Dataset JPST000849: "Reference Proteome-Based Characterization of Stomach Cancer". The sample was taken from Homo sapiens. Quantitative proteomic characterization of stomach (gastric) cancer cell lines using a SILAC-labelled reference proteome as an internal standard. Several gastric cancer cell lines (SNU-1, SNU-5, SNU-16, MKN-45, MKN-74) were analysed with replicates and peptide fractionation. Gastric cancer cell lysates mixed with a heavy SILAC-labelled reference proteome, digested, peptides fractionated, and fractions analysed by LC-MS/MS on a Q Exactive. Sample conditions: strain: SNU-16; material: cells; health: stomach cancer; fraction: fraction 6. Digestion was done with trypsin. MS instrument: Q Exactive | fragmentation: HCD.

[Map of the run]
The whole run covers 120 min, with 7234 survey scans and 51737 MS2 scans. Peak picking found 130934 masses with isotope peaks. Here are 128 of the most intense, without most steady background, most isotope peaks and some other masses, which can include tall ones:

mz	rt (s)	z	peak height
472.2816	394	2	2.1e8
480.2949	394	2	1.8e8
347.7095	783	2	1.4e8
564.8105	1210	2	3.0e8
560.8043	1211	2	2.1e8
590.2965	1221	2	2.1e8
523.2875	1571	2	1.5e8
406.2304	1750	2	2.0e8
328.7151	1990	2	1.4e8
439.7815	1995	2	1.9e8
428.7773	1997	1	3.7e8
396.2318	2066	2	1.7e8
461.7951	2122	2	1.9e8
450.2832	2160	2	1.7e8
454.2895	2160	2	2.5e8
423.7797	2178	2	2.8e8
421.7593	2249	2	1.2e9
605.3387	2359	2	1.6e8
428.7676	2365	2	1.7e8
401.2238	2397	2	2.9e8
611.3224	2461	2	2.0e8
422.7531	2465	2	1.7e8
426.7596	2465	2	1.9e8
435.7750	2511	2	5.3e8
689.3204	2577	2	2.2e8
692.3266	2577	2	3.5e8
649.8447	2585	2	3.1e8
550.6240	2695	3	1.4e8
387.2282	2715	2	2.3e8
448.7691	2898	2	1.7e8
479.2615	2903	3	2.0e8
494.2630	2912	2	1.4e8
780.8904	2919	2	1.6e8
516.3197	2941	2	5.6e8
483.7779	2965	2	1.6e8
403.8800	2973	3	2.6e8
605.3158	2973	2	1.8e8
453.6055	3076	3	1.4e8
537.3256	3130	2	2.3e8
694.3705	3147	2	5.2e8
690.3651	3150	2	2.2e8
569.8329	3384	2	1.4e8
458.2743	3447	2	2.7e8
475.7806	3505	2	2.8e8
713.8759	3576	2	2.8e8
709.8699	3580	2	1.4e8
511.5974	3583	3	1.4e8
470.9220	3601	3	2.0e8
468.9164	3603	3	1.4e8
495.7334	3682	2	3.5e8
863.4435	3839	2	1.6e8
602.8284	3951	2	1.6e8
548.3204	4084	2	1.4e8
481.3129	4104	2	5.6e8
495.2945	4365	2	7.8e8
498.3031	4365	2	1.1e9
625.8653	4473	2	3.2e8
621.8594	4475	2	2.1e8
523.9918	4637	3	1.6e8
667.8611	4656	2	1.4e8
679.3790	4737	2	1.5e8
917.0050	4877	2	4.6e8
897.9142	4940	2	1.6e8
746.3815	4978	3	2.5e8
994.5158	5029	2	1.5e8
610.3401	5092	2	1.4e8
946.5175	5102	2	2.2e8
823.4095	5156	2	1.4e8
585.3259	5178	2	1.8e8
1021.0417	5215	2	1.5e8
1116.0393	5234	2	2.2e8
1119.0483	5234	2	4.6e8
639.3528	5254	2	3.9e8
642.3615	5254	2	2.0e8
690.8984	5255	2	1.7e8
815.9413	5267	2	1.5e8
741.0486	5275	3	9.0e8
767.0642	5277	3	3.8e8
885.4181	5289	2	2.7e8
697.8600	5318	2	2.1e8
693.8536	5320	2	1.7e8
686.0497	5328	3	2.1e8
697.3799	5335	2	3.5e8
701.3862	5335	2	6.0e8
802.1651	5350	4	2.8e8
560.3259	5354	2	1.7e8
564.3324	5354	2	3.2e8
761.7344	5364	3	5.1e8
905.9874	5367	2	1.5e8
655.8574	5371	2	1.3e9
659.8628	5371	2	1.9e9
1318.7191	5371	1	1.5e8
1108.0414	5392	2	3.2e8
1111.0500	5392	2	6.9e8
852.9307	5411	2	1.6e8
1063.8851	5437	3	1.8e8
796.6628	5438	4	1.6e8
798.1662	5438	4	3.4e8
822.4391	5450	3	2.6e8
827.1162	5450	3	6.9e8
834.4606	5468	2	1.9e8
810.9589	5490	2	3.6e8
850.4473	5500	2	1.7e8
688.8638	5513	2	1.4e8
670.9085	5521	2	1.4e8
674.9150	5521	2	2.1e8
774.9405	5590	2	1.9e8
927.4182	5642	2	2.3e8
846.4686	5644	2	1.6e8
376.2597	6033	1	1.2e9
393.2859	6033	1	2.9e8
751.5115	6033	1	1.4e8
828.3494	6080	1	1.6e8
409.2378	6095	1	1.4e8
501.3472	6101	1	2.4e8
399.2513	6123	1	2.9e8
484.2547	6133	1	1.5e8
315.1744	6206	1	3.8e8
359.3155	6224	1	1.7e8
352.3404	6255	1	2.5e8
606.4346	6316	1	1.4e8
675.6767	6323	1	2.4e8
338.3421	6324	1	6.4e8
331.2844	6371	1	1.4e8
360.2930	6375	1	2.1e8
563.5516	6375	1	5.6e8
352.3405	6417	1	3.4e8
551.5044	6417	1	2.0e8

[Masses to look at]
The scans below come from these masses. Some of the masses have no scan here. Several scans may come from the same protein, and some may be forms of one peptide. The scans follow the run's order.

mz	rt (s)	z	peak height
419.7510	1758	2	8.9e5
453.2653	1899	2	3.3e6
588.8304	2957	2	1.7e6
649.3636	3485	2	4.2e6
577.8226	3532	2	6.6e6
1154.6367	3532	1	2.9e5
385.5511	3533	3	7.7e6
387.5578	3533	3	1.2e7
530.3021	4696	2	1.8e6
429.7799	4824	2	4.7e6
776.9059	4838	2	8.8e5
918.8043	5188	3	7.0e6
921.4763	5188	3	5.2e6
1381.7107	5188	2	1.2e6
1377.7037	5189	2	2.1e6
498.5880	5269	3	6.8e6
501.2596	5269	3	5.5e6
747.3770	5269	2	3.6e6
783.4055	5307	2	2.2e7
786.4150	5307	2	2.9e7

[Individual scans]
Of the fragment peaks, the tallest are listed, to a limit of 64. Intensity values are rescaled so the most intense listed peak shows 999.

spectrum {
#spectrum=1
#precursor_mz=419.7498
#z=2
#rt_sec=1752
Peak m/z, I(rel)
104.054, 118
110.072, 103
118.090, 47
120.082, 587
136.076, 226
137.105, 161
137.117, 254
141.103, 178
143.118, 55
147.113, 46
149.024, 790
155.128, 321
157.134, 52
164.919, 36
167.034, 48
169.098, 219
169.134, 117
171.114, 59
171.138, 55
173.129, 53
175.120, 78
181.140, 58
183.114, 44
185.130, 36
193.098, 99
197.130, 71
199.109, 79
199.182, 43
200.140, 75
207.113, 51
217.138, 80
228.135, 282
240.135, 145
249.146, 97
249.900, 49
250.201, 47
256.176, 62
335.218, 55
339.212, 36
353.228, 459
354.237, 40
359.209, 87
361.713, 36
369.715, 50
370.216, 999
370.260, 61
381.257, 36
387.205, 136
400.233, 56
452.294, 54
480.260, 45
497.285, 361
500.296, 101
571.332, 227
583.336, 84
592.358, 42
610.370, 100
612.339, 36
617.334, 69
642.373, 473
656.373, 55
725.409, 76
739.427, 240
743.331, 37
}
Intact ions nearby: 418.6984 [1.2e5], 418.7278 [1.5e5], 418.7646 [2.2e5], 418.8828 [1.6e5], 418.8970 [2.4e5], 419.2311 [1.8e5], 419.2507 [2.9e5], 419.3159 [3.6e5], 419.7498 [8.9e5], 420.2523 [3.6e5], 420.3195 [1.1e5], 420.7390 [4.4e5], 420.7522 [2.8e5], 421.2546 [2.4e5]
ID: VPAAFPTK[Label:13C(6)15N(2)]
Match confidence: confident
From: Protein FAM83H (FAM83H, Q6ZRV2)
Marked peaks: y7(2+) at 370.216, immonium F at 120.082, y6 at 642.373, y3 at 353.228, y1 at 155.128, y1-18 at 137.117, y7 at 739.427, y5 at 571.332, int(PA) at 169.098, int(PA-28) at 141.103, int(PAA) at 240.135, int(PAAF) at 387.205, a2 at 169.134, y4 at 500.296, int(PT) at 199.109, b2 at 197.130, y2 at 256.176, int(PT-28) at 171.114, y3-18 at 335.218

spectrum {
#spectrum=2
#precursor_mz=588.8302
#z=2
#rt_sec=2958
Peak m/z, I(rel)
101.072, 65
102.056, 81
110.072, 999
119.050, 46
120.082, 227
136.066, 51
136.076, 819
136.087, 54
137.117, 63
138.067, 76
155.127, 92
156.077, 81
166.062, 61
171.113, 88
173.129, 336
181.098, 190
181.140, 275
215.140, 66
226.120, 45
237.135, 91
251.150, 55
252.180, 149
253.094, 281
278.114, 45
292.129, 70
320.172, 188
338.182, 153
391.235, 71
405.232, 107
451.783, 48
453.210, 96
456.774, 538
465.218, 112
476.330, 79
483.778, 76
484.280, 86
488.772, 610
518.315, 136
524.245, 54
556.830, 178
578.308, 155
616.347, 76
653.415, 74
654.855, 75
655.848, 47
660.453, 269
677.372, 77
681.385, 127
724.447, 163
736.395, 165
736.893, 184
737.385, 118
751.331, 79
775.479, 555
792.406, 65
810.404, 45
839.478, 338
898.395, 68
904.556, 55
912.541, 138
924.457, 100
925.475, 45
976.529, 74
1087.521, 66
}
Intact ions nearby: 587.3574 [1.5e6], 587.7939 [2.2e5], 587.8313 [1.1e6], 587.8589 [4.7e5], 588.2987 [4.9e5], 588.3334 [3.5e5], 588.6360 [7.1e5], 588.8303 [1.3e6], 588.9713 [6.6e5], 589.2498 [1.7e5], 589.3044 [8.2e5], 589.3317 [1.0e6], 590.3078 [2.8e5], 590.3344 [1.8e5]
ID: SLHDAIM[Oxidation]IVR[Label:13C(6)]
Match confidence: confident
From: T-complex protein 1 subunit eta (CCT7, Q99832)
Marked peaks: immonium H at 110.072, y8(2+) at 488.772, y7-64 at 775.479, y8-64(2+) at 456.774, y7 at 839.478, a2 at 173.129, y1 at 181.140, y6-64 at 660.453, b3-18 at 320.172, p-64(2+) at 556.830, y6 at 724.447, b3 at 338.182, y8-64 at 912.541, b4 at 453.210, y4-64 at 476.330, y5 at 653.415, y8 at 976.529, b5 at 524.245

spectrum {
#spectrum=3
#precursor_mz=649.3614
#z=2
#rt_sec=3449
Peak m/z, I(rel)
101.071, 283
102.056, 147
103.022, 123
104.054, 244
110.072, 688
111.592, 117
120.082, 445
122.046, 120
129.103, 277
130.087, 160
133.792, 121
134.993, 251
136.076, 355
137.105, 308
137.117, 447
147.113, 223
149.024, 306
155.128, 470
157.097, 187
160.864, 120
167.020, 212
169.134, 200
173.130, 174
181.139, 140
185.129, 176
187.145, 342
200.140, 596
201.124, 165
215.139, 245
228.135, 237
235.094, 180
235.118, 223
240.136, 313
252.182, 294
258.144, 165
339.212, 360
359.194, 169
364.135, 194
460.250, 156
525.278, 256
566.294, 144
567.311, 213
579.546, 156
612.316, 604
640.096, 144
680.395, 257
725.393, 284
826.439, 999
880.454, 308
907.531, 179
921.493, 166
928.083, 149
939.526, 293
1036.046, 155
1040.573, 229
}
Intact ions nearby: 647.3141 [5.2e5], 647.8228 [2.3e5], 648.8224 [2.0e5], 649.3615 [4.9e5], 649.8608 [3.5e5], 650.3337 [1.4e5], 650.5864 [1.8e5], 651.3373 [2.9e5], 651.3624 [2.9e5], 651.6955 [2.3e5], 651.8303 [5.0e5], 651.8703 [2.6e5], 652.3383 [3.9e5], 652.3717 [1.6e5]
ID: GSLTLTISGESPK[Label:13C(6)15N(2)]
Match confidence: confident
From: Protein FAM83H (FAM83H, Q6ZRV2)
Marked peaks: y8 at 826.439, y6 at 612.316, y1 at 155.128, y1-18 at 137.117, y3 at 339.212, b3-18 at 240.136, y2 at 252.182, y9 at 939.526, y7 at 725.393, y5 at 525.278, y10 at 1040.573, b4 at 359.194, b3 at 258.144, immonium E at 102.056

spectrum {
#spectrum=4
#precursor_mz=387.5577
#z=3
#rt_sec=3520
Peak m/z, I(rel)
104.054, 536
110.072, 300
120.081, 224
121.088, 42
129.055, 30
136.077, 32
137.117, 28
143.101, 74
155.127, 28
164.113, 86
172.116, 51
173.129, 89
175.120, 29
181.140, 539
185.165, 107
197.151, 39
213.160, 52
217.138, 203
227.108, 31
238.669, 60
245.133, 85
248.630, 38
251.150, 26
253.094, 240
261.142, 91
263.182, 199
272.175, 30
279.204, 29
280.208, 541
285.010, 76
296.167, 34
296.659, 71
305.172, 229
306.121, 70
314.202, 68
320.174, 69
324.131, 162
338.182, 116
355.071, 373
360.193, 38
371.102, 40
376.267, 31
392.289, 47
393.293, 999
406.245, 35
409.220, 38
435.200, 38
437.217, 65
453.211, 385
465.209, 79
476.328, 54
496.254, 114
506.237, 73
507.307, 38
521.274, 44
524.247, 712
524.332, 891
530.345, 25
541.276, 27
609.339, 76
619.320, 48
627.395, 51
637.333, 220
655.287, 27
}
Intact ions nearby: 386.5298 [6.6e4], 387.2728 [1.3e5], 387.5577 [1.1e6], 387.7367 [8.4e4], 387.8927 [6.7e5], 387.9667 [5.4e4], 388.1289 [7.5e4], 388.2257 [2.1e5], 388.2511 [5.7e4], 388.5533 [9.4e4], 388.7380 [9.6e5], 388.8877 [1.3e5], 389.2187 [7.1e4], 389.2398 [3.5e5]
Compared with scan 2, this peptide measures about 15.99 Da lighter. The peaks in common include that scan's b3, b4, b5 and y1.
ID: SLHDAIMIVR[Label:13C(6)]
Match confidence: confident
From: T-complex protein 1 subunit eta (CCT7, Q99832)
Marked peaks: y3 at 393.293, y4 at 524.332, b5 at 524.247, y2 at 280.208, y1 at 181.140, immonium M at 104.054, b4 at 453.211, immonium H at 110.072, int(HD) at 253.094, b6 at 637.333, int(IM-28) at 217.138, y2-17 at 263.182, int(HDA) at 324.131, b3 at 338.182, a5 at 496.254, int(IV-28) at 185.165, a2 at 173.129, y1-17 at 164.113, int(IM) at 245.133, a6 at 609.339, b5-18 at 506.237, b3-18 at 320.174, int(LHDA) at 437.217, int(IV) at 213.160, b6-18 at 619.320, y3(2+) at 197.151, y4-17 at 507.307, b4-18 at 435.200, y3-17 at 376.267, b4(2+) at 227.108, int(LH) at 251.150

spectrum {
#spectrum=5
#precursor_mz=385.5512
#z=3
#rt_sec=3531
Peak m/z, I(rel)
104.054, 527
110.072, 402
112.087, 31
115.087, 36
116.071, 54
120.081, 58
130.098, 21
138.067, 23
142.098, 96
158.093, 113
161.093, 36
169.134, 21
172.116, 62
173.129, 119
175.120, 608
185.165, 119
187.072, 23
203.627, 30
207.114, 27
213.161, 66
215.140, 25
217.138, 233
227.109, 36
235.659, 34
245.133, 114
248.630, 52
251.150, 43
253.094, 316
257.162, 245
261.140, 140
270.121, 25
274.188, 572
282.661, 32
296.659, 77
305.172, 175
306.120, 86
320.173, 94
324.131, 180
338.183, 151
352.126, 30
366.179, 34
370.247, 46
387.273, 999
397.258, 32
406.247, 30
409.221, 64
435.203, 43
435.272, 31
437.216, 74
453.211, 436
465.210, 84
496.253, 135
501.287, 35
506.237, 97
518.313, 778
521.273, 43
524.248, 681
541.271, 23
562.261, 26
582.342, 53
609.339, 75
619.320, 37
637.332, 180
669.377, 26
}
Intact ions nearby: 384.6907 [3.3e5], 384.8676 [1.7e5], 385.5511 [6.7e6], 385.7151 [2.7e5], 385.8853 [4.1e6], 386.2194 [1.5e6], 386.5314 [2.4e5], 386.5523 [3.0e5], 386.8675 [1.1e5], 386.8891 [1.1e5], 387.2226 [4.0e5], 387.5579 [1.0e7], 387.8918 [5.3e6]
Against scan 4, this peptide measures about 6.02 Da lighter. Shared peaks include that scan's b3, b4, b4(2+), b5 and b6. Shifted by that mass: that scan's y1 to 175.120, y2 to 274.188, y3 to 387.273, y4 to 518.313.
ID: SLHDAIMIVR
Match confidence: confident
From: T-complex protein 1 subunit eta (CCT7, Q99832)
Marked peaks: y3 at 387.273, y4 at 518.313, b5 at 524.248, y1 at 175.120, y2 at 274.188, immonium M at 104.054, b4 at 453.211, immonium H at 110.072, int(HD) at 253.094, y2-17 at 257.162, int(IM-28) at 217.138, b6 at 637.332, int(HDA) at 324.131, b3 at 338.183, a5 at 496.253, a2 at 173.129, int(IV-28) at 185.165, int(IM) at 245.133, y1-17 at 158.093, b5-18 at 506.237, b3-18 at 320.173, a6 at 609.339, int(LHDA) at 437.216, int(IV) at 213.161, y3-17 at 370.247, b4-18 at 435.203, y4-17(2+) at 251.150, b6-18 at 619.320, b4(2+) at 227.109, y4-17 at 501.287, int(LHD) at 366.179, immonium R-17 at 112.087, int(DA) at 187.072

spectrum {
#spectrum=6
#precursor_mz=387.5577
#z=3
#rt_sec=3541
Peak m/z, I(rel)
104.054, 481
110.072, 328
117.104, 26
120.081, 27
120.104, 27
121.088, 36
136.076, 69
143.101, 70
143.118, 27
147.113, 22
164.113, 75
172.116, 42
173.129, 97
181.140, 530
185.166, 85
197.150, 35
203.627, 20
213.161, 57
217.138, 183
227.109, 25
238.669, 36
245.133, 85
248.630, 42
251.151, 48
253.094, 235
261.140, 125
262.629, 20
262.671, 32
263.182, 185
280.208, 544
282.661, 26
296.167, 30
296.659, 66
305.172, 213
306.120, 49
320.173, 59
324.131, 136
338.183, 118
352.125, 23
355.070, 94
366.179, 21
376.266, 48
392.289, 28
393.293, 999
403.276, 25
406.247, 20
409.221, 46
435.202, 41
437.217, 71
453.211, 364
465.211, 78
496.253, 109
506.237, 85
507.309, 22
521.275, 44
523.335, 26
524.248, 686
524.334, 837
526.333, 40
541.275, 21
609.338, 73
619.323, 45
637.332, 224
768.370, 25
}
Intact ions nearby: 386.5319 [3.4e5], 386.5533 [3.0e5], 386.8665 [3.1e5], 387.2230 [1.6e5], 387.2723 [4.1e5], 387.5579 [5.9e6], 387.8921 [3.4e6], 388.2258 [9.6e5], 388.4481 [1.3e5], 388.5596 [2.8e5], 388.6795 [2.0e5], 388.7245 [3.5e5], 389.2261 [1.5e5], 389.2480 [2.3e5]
The same precursor as scan 4 and at about the same time. Recurring here: that scan's b4(2+), b5, b6, y1, y2, y3, y3(2+) and y4.
ID: SLHDAIMIVR[Label:13C(6)]
Match confidence: confident
From: T-complex protein 1 subunit eta (CCT7, Q99832)
Marked peaks: y3 at 393.293, y4 at 524.334, b5 at 524.248, y2 at 280.208, y1 at 181.140, immonium M at 104.054, b4 at 453.211, immonium H at 110.072, int(HD) at 253.094, b6 at 637.332, y2-17 at 263.182, int(IM-28) at 217.138, int(HDA) at 324.131, b3 at 338.183, a5 at 496.253, a2 at 173.129, int(IM) at 245.133, b5-18 at 506.237, int(IV-28) at 185.166, y1-17 at 164.113, a6 at 609.338, int(LHDA) at 437.217, b3-18 at 320.173, int(IV) at 213.161, int(LH) at 251.151, y3-17 at 376.266, b6-18 at 619.323, b4-18 at 435.202, y3(2+) at 197.150, y4(2+) at 262.671, b7 at 768.370, b4(2+) at 227.109, y4-17 at 507.309, int(LHD) at 366.179, b5(2+) at 262.629

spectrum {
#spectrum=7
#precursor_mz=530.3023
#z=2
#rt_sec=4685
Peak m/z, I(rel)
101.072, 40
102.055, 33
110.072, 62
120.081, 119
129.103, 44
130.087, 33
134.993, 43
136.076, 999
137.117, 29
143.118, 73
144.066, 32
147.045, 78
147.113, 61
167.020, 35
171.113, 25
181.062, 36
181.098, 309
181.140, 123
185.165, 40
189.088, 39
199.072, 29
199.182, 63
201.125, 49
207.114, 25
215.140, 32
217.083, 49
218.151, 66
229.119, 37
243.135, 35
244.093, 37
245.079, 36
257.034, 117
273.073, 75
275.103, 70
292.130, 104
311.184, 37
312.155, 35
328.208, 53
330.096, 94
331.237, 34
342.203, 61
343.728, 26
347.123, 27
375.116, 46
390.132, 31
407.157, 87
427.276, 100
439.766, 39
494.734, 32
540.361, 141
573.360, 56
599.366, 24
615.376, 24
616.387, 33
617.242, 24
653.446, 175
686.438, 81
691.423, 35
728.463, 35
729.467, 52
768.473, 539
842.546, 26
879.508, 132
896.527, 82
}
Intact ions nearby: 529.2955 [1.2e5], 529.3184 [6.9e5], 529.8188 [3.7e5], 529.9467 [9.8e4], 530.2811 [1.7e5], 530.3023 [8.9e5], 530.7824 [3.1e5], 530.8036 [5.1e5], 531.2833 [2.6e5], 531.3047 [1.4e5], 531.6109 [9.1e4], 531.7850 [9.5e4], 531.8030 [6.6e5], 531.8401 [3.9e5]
ID: YQDILVFR[Label:13C(6)]
Match confidence: confident
From: Spermidine synthase (SRM, P19623)
Marked peaks: immonium Y at 136.076, y6 at 768.473, y5 at 653.446, y4 at 540.361, y7-17 at 879.508, y1 at 181.140, immonium F at 120.081, b2 at 292.130, y3 at 427.276, b3 at 407.157, y7 at 896.527, b2-17 at 275.103, int(DIL) at 342.203, y2 at 328.208, int(DI-28) at 201.125, immonium Q at 101.072, y7-18(2+) at 439.766, int(QD) at 244.093, y2-17 at 311.184, int(DI) at 229.119, b3-17 at 390.132

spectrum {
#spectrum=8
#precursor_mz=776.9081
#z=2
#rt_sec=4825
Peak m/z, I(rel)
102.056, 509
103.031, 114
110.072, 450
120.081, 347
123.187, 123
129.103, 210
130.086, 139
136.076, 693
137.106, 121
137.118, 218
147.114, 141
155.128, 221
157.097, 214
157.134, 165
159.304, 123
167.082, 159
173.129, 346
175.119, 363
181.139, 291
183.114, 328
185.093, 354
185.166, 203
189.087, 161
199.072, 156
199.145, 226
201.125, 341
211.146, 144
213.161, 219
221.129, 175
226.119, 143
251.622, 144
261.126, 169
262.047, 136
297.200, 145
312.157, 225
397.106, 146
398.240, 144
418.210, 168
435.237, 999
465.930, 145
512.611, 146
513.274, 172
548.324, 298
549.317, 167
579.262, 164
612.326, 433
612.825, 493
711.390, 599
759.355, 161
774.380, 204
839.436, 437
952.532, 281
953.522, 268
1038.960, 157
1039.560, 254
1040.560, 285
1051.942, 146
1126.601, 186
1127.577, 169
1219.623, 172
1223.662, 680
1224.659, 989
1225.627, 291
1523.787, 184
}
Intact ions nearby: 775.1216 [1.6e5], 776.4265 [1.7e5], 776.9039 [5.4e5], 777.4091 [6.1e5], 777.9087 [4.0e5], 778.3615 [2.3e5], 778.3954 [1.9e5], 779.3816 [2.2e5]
ID: LSEPSSLQYLPYR
Match confidence: confident
From: 3-hydroxy-3-methylglutaryl-coenzyme A reductase (HMGCR, P04035)
Marked peaks: y3 at 435.237, y10 M+1 at 1224.659, immonium Y at 136.076, y10 at 1223.662, y5 at 711.390, immonium E at 102.056, y10(2+) M+1 at 612.825, y6 at 839.436, y10(2+) at 612.326, y1 at 175.119, a2 at 173.129, b2 at 201.125, b2-18 at 183.114, y4 at 548.324, y8 M+1 at 1040.560, y7 at 952.532, y8 at 1039.560, b3-18 at 312.157, y9 at 1126.601, int(PSSLQ) at 513.274, y3-17 at 418.210

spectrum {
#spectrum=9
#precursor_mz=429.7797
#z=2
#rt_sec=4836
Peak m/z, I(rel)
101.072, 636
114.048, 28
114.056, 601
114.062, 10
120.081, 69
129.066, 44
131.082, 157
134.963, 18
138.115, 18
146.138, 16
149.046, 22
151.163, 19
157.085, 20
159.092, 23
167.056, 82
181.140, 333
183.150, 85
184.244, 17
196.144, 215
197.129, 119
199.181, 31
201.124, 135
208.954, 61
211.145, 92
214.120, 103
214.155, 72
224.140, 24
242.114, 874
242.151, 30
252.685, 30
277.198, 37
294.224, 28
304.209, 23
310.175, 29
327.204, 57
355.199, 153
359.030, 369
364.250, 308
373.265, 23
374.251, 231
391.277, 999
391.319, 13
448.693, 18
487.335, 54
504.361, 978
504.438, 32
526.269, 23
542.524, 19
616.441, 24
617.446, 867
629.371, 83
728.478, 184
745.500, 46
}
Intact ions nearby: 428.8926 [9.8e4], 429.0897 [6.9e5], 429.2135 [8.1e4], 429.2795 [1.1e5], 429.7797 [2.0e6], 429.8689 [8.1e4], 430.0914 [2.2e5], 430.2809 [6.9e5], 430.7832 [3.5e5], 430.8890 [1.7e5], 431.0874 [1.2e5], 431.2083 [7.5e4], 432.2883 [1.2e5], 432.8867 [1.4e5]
ID: VPGTLPLR[Label:13C(6)]
Match confidence: tentative
Close rivals: VPGTLLPR[Label:13C(6)] - doubtful
Marked peaks for the leading candidate: y3 at 391.277, y4 at 504.361, y1 at 181.140, y3-17 at 374.251, b4 at 355.199, b2 at 197.129, a4 at 327.204, y4-17 at 487.335, y2-17 at 277.198, y4(2+) at 252.685, y2 at 294.224, y3-18 at 373.265

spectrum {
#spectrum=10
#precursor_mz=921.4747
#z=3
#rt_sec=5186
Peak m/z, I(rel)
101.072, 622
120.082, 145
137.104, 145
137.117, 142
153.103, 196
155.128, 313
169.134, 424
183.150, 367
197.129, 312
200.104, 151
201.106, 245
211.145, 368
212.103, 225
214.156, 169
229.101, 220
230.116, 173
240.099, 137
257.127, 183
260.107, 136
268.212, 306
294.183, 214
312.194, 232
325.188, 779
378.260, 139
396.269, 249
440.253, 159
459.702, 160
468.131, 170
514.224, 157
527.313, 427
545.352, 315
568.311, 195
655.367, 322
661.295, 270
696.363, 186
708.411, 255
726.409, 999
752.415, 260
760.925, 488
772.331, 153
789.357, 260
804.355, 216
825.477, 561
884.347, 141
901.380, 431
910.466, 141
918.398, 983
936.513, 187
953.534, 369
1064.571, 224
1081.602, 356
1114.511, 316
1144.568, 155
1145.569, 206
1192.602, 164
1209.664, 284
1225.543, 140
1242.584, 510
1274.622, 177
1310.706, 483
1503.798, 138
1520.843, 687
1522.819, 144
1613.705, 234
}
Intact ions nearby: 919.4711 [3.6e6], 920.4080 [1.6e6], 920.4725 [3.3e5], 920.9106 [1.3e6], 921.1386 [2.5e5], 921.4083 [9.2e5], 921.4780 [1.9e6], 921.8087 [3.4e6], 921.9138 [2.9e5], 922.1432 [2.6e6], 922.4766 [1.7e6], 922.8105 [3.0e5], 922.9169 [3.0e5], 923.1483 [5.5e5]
ID: NPSTNFQEPVQPLTQQQVAQMQLK[Label:13C(6)15N(2)]
Match confidence: confident
From: Spermidine synthase (SRM, P19623)
Marked peaks: y6 at 726.409, b8 at 918.398, int(PVQ) at 325.188, y13 at 1520.843, immonium Q at 101.072, y7 at 825.477, b11 at 1242.584, y13(2+) at 760.925, y11 at 1310.706, b8-17 at 901.380, y4 at 527.313, int(PV-28) at 169.134, y8 at 953.534, int(PL) at 211.145, int(PL-28) at 183.150, y9 at 1081.602, y5 at 655.367, b10 at 1114.511, y1 at 155.128, int(PV) at 197.129, y2 at 268.212, y10 at 1209.664, b6 at 661.295, b7 at 789.357, y13-17(2+) at 752.415, y3 at 396.269, int(PLT) at 312.194, b2 at 212.103, y9-17 at 1064.571, int(PLT-18) at 294.183, int(PLTQQ) at 568.311, y8-17 at 936.513, int(QQ) at 257.127, int(TQ) at 230.116, int(QPLT) at 440.253, b5 at 514.224, b7-17 at 772.331, int(AQ) at 200.104, immonium F at 120.082, y1-18 at 137.117, b11-17 at 1225.543, y3-18 at 378.260, y13-17 at 1503.798, int(QM) at 260.107

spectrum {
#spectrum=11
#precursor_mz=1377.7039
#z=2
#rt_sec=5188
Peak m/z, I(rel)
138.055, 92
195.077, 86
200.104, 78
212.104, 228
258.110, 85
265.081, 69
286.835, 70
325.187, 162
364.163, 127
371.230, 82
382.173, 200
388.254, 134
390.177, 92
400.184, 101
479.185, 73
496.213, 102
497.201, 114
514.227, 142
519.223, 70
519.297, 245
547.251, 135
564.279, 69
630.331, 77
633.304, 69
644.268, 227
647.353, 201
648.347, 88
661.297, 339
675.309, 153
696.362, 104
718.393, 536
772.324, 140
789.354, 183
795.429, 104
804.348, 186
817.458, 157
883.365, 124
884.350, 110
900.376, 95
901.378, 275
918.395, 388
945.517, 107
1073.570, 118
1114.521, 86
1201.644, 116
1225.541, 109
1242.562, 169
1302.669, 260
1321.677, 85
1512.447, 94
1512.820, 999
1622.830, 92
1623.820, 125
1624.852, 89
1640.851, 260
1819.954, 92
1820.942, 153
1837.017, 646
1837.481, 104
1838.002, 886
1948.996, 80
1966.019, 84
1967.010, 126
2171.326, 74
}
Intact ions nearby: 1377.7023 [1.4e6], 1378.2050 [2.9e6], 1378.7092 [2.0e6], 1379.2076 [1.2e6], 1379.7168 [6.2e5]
Against scan 10, this peptide measures about 8.01 Da lighter. The peaks in common include scan 10's b2, b5, b6, b7, b8, b10 and b11. Shifted by that mass: that scan's y3 to 388.254, y4 to 519.297, y5 to 647.353, y6 to 718.393, y7 to 817.458.
ID: NPSTNFQEPVQPLTQQQVAQMQLK
Match confidence: confident
From: Spermidine synthase (SRM, P19623)
Marked peaks: y13 at 1512.820, y16 at 1837.017, y6 at 718.393, b8 at 918.395, b6 at 661.297, b8-17 at 901.378, y11 at 1302.669, y14 at 1640.851, y4 at 519.297, b2 at 212.104, b6-17 at 644.268, y5 at 647.353, b4-18 at 382.173, b7 at 789.354, b11 at 1242.562, int(PVQ) at 325.187, y7 at 817.458, int(PSTNFQ) at 675.309, b5 at 514.227, b7-17 at 772.324, int(PSTNF) at 547.251, y3 at 388.254, y17 M+1 at 1967.010, y9 at 1073.570, y10 at 1201.644, b5-17 at 497.201, b11-17 at 1225.541, y8 at 945.517, int(PLTQQQ) at 696.362, b5-18 at 496.213, b4 at 400.184, b8-18 at 900.376, y16-17 at 1819.954, int(NFQ) at 390.177, b2-17 at 195.077, b10 at 1114.521, int(QE) at 258.110, y17 at 1966.019, y3-17 at 371.230, y17-17 at 1948.996, int(AQ) at 200.104, y5-17 at 630.331, int(NFQE) at 519.223

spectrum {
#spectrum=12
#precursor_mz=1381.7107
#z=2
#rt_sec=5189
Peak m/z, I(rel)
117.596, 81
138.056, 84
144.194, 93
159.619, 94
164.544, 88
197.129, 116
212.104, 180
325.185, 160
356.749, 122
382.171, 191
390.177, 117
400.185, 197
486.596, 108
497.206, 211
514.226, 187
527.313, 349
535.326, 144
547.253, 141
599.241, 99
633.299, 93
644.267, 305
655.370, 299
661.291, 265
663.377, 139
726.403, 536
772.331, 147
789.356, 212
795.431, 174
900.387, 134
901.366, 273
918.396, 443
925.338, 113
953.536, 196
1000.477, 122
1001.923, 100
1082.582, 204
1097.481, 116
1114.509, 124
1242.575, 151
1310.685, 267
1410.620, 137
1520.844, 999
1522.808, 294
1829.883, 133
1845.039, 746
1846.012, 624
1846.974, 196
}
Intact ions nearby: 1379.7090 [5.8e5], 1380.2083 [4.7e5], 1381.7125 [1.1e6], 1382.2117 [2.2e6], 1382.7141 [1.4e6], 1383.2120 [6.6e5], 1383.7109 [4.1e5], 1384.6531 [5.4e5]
The same neutral mass as scan 10, in a different charge state and at about the same time. The peaks in common include scan 10's b10, b11, y4, y5, y6, y8, y11 and y13.
ID: NPSTNFQEPVQPLTQQQVAQMQLK[Label:13C(6)15N(2)]
Match confidence: confident
From: Spermidine synthase (SRM, P19623)
Marked peaks: y13 at 1520.844, y16 at 1845.039, y6 at 726.403, b8 at 918.396, y4 at 527.313, b6-17 at 644.267, y5 at 655.370, b8-17 at 901.366, y11 at 1310.685, b6 at 661.291, b7 at 789.356, b5-17 at 497.206, b4 at 400.185, y8 at 953.536, b4-18 at 382.171, b5 at 514.226, b2 at 212.104, int(PVQ) at 325.185, b11 at 1242.575, b7-17 at 772.331, int(PVQPL) at 535.326, int(PSTNF) at 547.253, b8-18 at 900.387, b10 at 1114.509, int(NFQ) at 390.177, b10-17 at 1097.481, int(PV) at 197.129, a6 at 633.299

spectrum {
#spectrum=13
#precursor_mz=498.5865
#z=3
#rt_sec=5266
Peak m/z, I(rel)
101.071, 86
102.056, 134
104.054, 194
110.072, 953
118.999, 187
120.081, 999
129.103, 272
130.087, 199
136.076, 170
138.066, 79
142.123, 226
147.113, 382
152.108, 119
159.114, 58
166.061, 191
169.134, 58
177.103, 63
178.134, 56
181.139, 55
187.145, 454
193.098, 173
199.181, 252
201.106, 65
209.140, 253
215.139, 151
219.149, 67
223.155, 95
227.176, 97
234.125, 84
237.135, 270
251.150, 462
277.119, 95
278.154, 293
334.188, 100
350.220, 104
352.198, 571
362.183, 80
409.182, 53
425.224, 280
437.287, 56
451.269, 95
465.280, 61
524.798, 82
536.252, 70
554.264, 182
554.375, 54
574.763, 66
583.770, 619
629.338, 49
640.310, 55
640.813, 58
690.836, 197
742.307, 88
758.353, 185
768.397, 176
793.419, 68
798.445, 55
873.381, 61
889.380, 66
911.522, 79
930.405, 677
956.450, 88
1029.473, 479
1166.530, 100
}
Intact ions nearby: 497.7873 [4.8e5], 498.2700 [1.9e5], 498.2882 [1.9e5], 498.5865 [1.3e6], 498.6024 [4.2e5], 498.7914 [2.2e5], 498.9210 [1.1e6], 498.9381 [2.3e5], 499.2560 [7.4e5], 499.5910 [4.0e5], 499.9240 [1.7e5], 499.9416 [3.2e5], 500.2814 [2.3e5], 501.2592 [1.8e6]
ID: LTLHVGDGFEFMK
Match confidence: confident
From: Spermidine synthase (SRM, P19623)
Marked peaks: immonium F at 120.081, immonium H at 110.072, y8 at 930.405, y10(2+) at 583.770, int(TLH) at 352.198, y9 at 1029.473, int(LH) at 251.150, a2 at 187.145, y1 at 147.113, y2 at 278.154, y3 at 425.224, y1-18 at 129.103, int(HV) at 237.135, int(HV-28) at 209.140, y1-17 at 130.087, y12(2+) at 690.836, immonium M at 104.054, y6 at 758.353, y4 at 554.264, b2 at 215.139, immonium E at 102.056, int(LHV) at 350.220, y10 at 1166.530, int(TLH-18) at 334.188, int(FE) at 277.119, int(TLHV) at 451.269, int(LH-28) at 223.155, y4-18 at 536.252, b8 at 793.419, y10-18(2+) at 574.763, y7 at 873.381, b4 at 465.280, y11(2+) M+1 at 640.813, a4 at 437.287, y11(2+) at 640.310, int(HVGD) at 409.182

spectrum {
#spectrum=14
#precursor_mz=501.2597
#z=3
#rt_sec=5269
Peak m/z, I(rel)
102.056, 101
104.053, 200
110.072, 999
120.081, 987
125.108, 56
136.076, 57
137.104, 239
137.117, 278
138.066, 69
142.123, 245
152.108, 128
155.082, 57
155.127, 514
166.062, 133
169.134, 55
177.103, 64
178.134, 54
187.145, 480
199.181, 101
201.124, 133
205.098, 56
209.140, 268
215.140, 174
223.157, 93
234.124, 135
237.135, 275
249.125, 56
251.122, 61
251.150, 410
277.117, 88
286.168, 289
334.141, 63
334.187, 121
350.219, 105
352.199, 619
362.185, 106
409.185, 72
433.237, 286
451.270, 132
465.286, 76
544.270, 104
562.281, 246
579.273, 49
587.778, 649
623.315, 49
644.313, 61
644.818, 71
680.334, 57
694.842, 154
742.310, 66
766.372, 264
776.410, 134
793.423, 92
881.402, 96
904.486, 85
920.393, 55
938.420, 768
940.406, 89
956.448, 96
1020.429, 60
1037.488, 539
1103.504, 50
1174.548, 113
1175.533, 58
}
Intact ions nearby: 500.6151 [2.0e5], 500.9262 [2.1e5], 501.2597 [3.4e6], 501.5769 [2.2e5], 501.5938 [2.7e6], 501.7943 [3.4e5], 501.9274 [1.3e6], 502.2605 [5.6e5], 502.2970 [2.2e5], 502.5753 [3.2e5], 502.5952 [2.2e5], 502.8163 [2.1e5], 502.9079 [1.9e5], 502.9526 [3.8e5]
Against scan 13, this peptide measures about 8.02 Da heavier. Recurring here: scan 13's b2, b4 and b8. Moved by the same mass: scan 13's y1 to 155.127, y2 to 286.168, y3 to 433.237, y4 to 562.281, y6 to 766.372.
ID: LTLHVGDGFEFMK[Label:13C(6)15N(2)]
Match confidence: confident
From: Spermidine synthase (SRM, P19623)
Marked peaks: immonium H at 110.072, immonium F at 120.081, y8 at 938.420, y10(2+) at 587.778, int(TLH) at 352.199, y9 at 1037.488, y1 at 155.127, a2 at 187.145, int(LH) at 251.150, y2 at 286.168, y3 at 433.237, y1-18 at 137.117, int(HV) at 237.135, int(HV-28) at 209.140, y6 at 766.372, y4 at 562.281, immonium M at 104.053, b2 at 215.140, y12(2+) at 694.842, int(TLHV) at 451.270, int(TLH-18) at 334.187, y10 at 1174.548, int(LHV) at 350.219, y4-18 at 544.270, immonium E at 102.056, y7 at 881.402, int(LH-28) at 223.157, b8 at 793.423, int(FE) at 277.117, b4 at 465.286, int(HVGD) at 409.185, int(GF-28) at 177.103, int(GFE) at 334.141, int(FE-28) at 249.125, int(GF) at 205.098

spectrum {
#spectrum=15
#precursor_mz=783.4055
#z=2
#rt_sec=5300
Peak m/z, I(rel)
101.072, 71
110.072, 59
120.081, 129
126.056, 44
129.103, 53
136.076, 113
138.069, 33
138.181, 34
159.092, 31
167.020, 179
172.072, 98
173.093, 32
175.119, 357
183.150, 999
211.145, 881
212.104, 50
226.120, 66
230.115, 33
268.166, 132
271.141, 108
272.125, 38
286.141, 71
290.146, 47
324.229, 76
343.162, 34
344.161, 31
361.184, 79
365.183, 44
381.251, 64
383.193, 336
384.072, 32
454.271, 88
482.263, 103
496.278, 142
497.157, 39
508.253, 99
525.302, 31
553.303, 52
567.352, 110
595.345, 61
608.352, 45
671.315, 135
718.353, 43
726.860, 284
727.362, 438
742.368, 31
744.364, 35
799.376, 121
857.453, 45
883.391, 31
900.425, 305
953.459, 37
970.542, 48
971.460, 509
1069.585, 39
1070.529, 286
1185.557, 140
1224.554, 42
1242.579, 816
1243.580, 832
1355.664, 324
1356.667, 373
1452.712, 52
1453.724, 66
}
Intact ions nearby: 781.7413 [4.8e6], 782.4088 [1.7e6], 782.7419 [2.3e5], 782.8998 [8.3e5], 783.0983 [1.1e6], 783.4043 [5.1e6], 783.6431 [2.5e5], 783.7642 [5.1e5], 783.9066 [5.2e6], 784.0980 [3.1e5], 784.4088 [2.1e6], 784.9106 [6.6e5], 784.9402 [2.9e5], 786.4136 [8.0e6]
ID: LPIGDVATQYFADR
Match confidence: confident
From: T-complex protein 1 subunit eta (CCT7, Q99832)
Marked peaks: a2 at 183.150, b2 at 211.145, y11 M+1 at 1243.580, y11 at 1242.579, y8 at 971.460, y13(2+) M+1 at 727.362, y12 M+1 at 1356.667, y1 at 175.119, int(PIGD) at 383.193, y12 at 1355.664, y7 at 900.425, y9 at 1070.529, y13(2+) at 726.860, b5 at 496.278, y10 at 1185.557, y5 at 671.315, int(PIG) at 268.166, immonium F at 120.081, y6 at 799.376, immonium Y at 136.076, a6 at 567.352, int(PIGDV) at 482.263, y4 at 508.253, y3 at 361.184, b3 at 324.229, immonium Q at 101.072, int(IGD) at 286.141, y13 M+1 at 1453.724, b4 at 381.251, b6 at 595.345, y13 at 1452.712, int(PIGDVA) at 553.303, int(TQ-18) at 212.104, y2 at 290.146, y13-17(2+) at 718.353, int(GDV) at 272.125, y8-18 at 953.459, int(GDVA) at 343.162, int(TQ) at 230.115, int(AT) at 173.093, y7-17 at 883.391, y3-17 at 344.161

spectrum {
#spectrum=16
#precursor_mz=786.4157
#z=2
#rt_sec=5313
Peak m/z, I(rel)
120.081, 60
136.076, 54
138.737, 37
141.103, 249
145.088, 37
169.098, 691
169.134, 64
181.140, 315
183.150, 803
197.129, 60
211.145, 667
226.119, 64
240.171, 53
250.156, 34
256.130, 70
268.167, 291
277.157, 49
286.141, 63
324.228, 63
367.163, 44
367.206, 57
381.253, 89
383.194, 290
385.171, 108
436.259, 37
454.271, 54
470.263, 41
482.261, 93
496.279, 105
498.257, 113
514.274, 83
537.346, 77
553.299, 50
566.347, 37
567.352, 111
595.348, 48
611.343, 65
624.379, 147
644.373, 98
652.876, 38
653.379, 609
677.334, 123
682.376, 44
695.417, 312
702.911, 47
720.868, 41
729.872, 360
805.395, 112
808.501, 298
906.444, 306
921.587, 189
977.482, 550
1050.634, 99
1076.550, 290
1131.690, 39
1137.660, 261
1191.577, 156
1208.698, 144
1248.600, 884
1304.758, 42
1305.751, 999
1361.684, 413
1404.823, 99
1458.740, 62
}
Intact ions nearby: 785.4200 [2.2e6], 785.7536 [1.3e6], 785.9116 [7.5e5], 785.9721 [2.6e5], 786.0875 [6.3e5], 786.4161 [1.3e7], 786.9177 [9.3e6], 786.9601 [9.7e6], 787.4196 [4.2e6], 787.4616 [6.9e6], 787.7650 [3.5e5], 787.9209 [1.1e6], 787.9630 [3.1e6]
Compared with scan 15, this peptide measures about 6.02 Da heavier. Shared peaks include scan 15's b2, b3, b4, b5 and b6. Shifted by that mass: that scan's y1 to 181.140, y3 to 367.206, y4 to 514.274, y5 to 677.334, y6 to 805.395.
ID: LPIGDVATQYFADR[Label:13C(6)]
Match confidence: confident
From: T-complex protein 1 subunit eta (CCT7, Q99832)
Marked peaks: y11 at 1248.600, a2 at 183.150, b2 at 211.145, y8 at 977.482, y12 at 1361.684, y13(2+) at 729.872, y1 at 181.140, y7 at 906.444, int(PIG) at 268.167, int(PIGD) at 383.194, y9 at 1076.550, y10 at 1191.577, y5 at 677.334, y6 at 805.395, a6 at 567.352, b5 at 496.279, int(PIGDV) at 482.261, b4 at 381.253, y4 at 514.274, b3 at 324.228, int(IGD) at 286.141, y13 at 1458.740, immonium F at 120.081, y3 at 367.206, immonium Y at 136.076, int(PIGDVA) at 553.299, b6 at 595.348, y13-18(2+) at 720.868

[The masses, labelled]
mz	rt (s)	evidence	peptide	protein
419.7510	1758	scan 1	VPAAFPTK[Label:13C(6)15N(2)]	FAM83H
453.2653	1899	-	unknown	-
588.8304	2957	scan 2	SLHDAIM[Oxidation]IVR[Label:13C(6)]	CCT7
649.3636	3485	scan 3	GSLTLTISGESPK[Label:13C(6)15N(2)]	FAM83H
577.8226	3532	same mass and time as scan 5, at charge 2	SLHDAIMIVR	CCT7
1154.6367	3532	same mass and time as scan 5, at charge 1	SLHDAIMIVR	CCT7
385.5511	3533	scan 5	SLHDAIMIVR	CCT7
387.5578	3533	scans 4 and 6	SLHDAIMIVR[Label:13C(6)]	CCT7
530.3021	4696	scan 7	YQDILVFR[Label:13C(6)]	SRM
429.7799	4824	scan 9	VPGTLPLR[Label:13C(6)] (only a guess)	-
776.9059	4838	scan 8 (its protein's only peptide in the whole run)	LSEPSSLQYLPYR	HMGCR (rests on one peptide)
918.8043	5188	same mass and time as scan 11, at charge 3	NPSTNFQEPVQPLTQQQVAQMQLK	SRM
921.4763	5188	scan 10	NPSTNFQEPVQPLTQQQVAQMQLK[Label:13C(6)15N(2)]	SRM
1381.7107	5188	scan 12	NPSTNFQEPVQPLTQQQVAQMQLK[Label:13C(6)15N(2)]	SRM
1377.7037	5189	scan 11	NPSTNFQEPVQPLTQQQVAQMQLK	SRM
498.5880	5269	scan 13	LTLHVGDGFEFMK	SRM
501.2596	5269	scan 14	LTLHVGDGFEFMK[Label:13C(6)15N(2)]	SRM
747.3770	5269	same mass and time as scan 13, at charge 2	LTLHVGDGFEFMK	SRM
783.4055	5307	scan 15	LPIGDVATQYFADR	CCT7
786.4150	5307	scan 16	LPIGDVATQYFADR[Label:13C(6)]	CCT7

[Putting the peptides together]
- Scans 1 and 3: 2 peptides of Protein FAM83H (FAM83H, Q6ZRV2). These scans cover residues 632-639 and 935-947 of its 1179 residues.
- Scans 2, 4, 5, 6, 15 and 16: 2 peptides of T-complex protein 1 subunit eta (CCT7, Q99832). These scans cover residues 293-306 and 388-397 of its 543 residues.
- Scans 7, 10, 11, 12, 13 and 14: 3 peptides of Spermidine synthase (SRM, P19623). These scans cover residues 48-55, 149-161 and 254-277 of its 302 residues.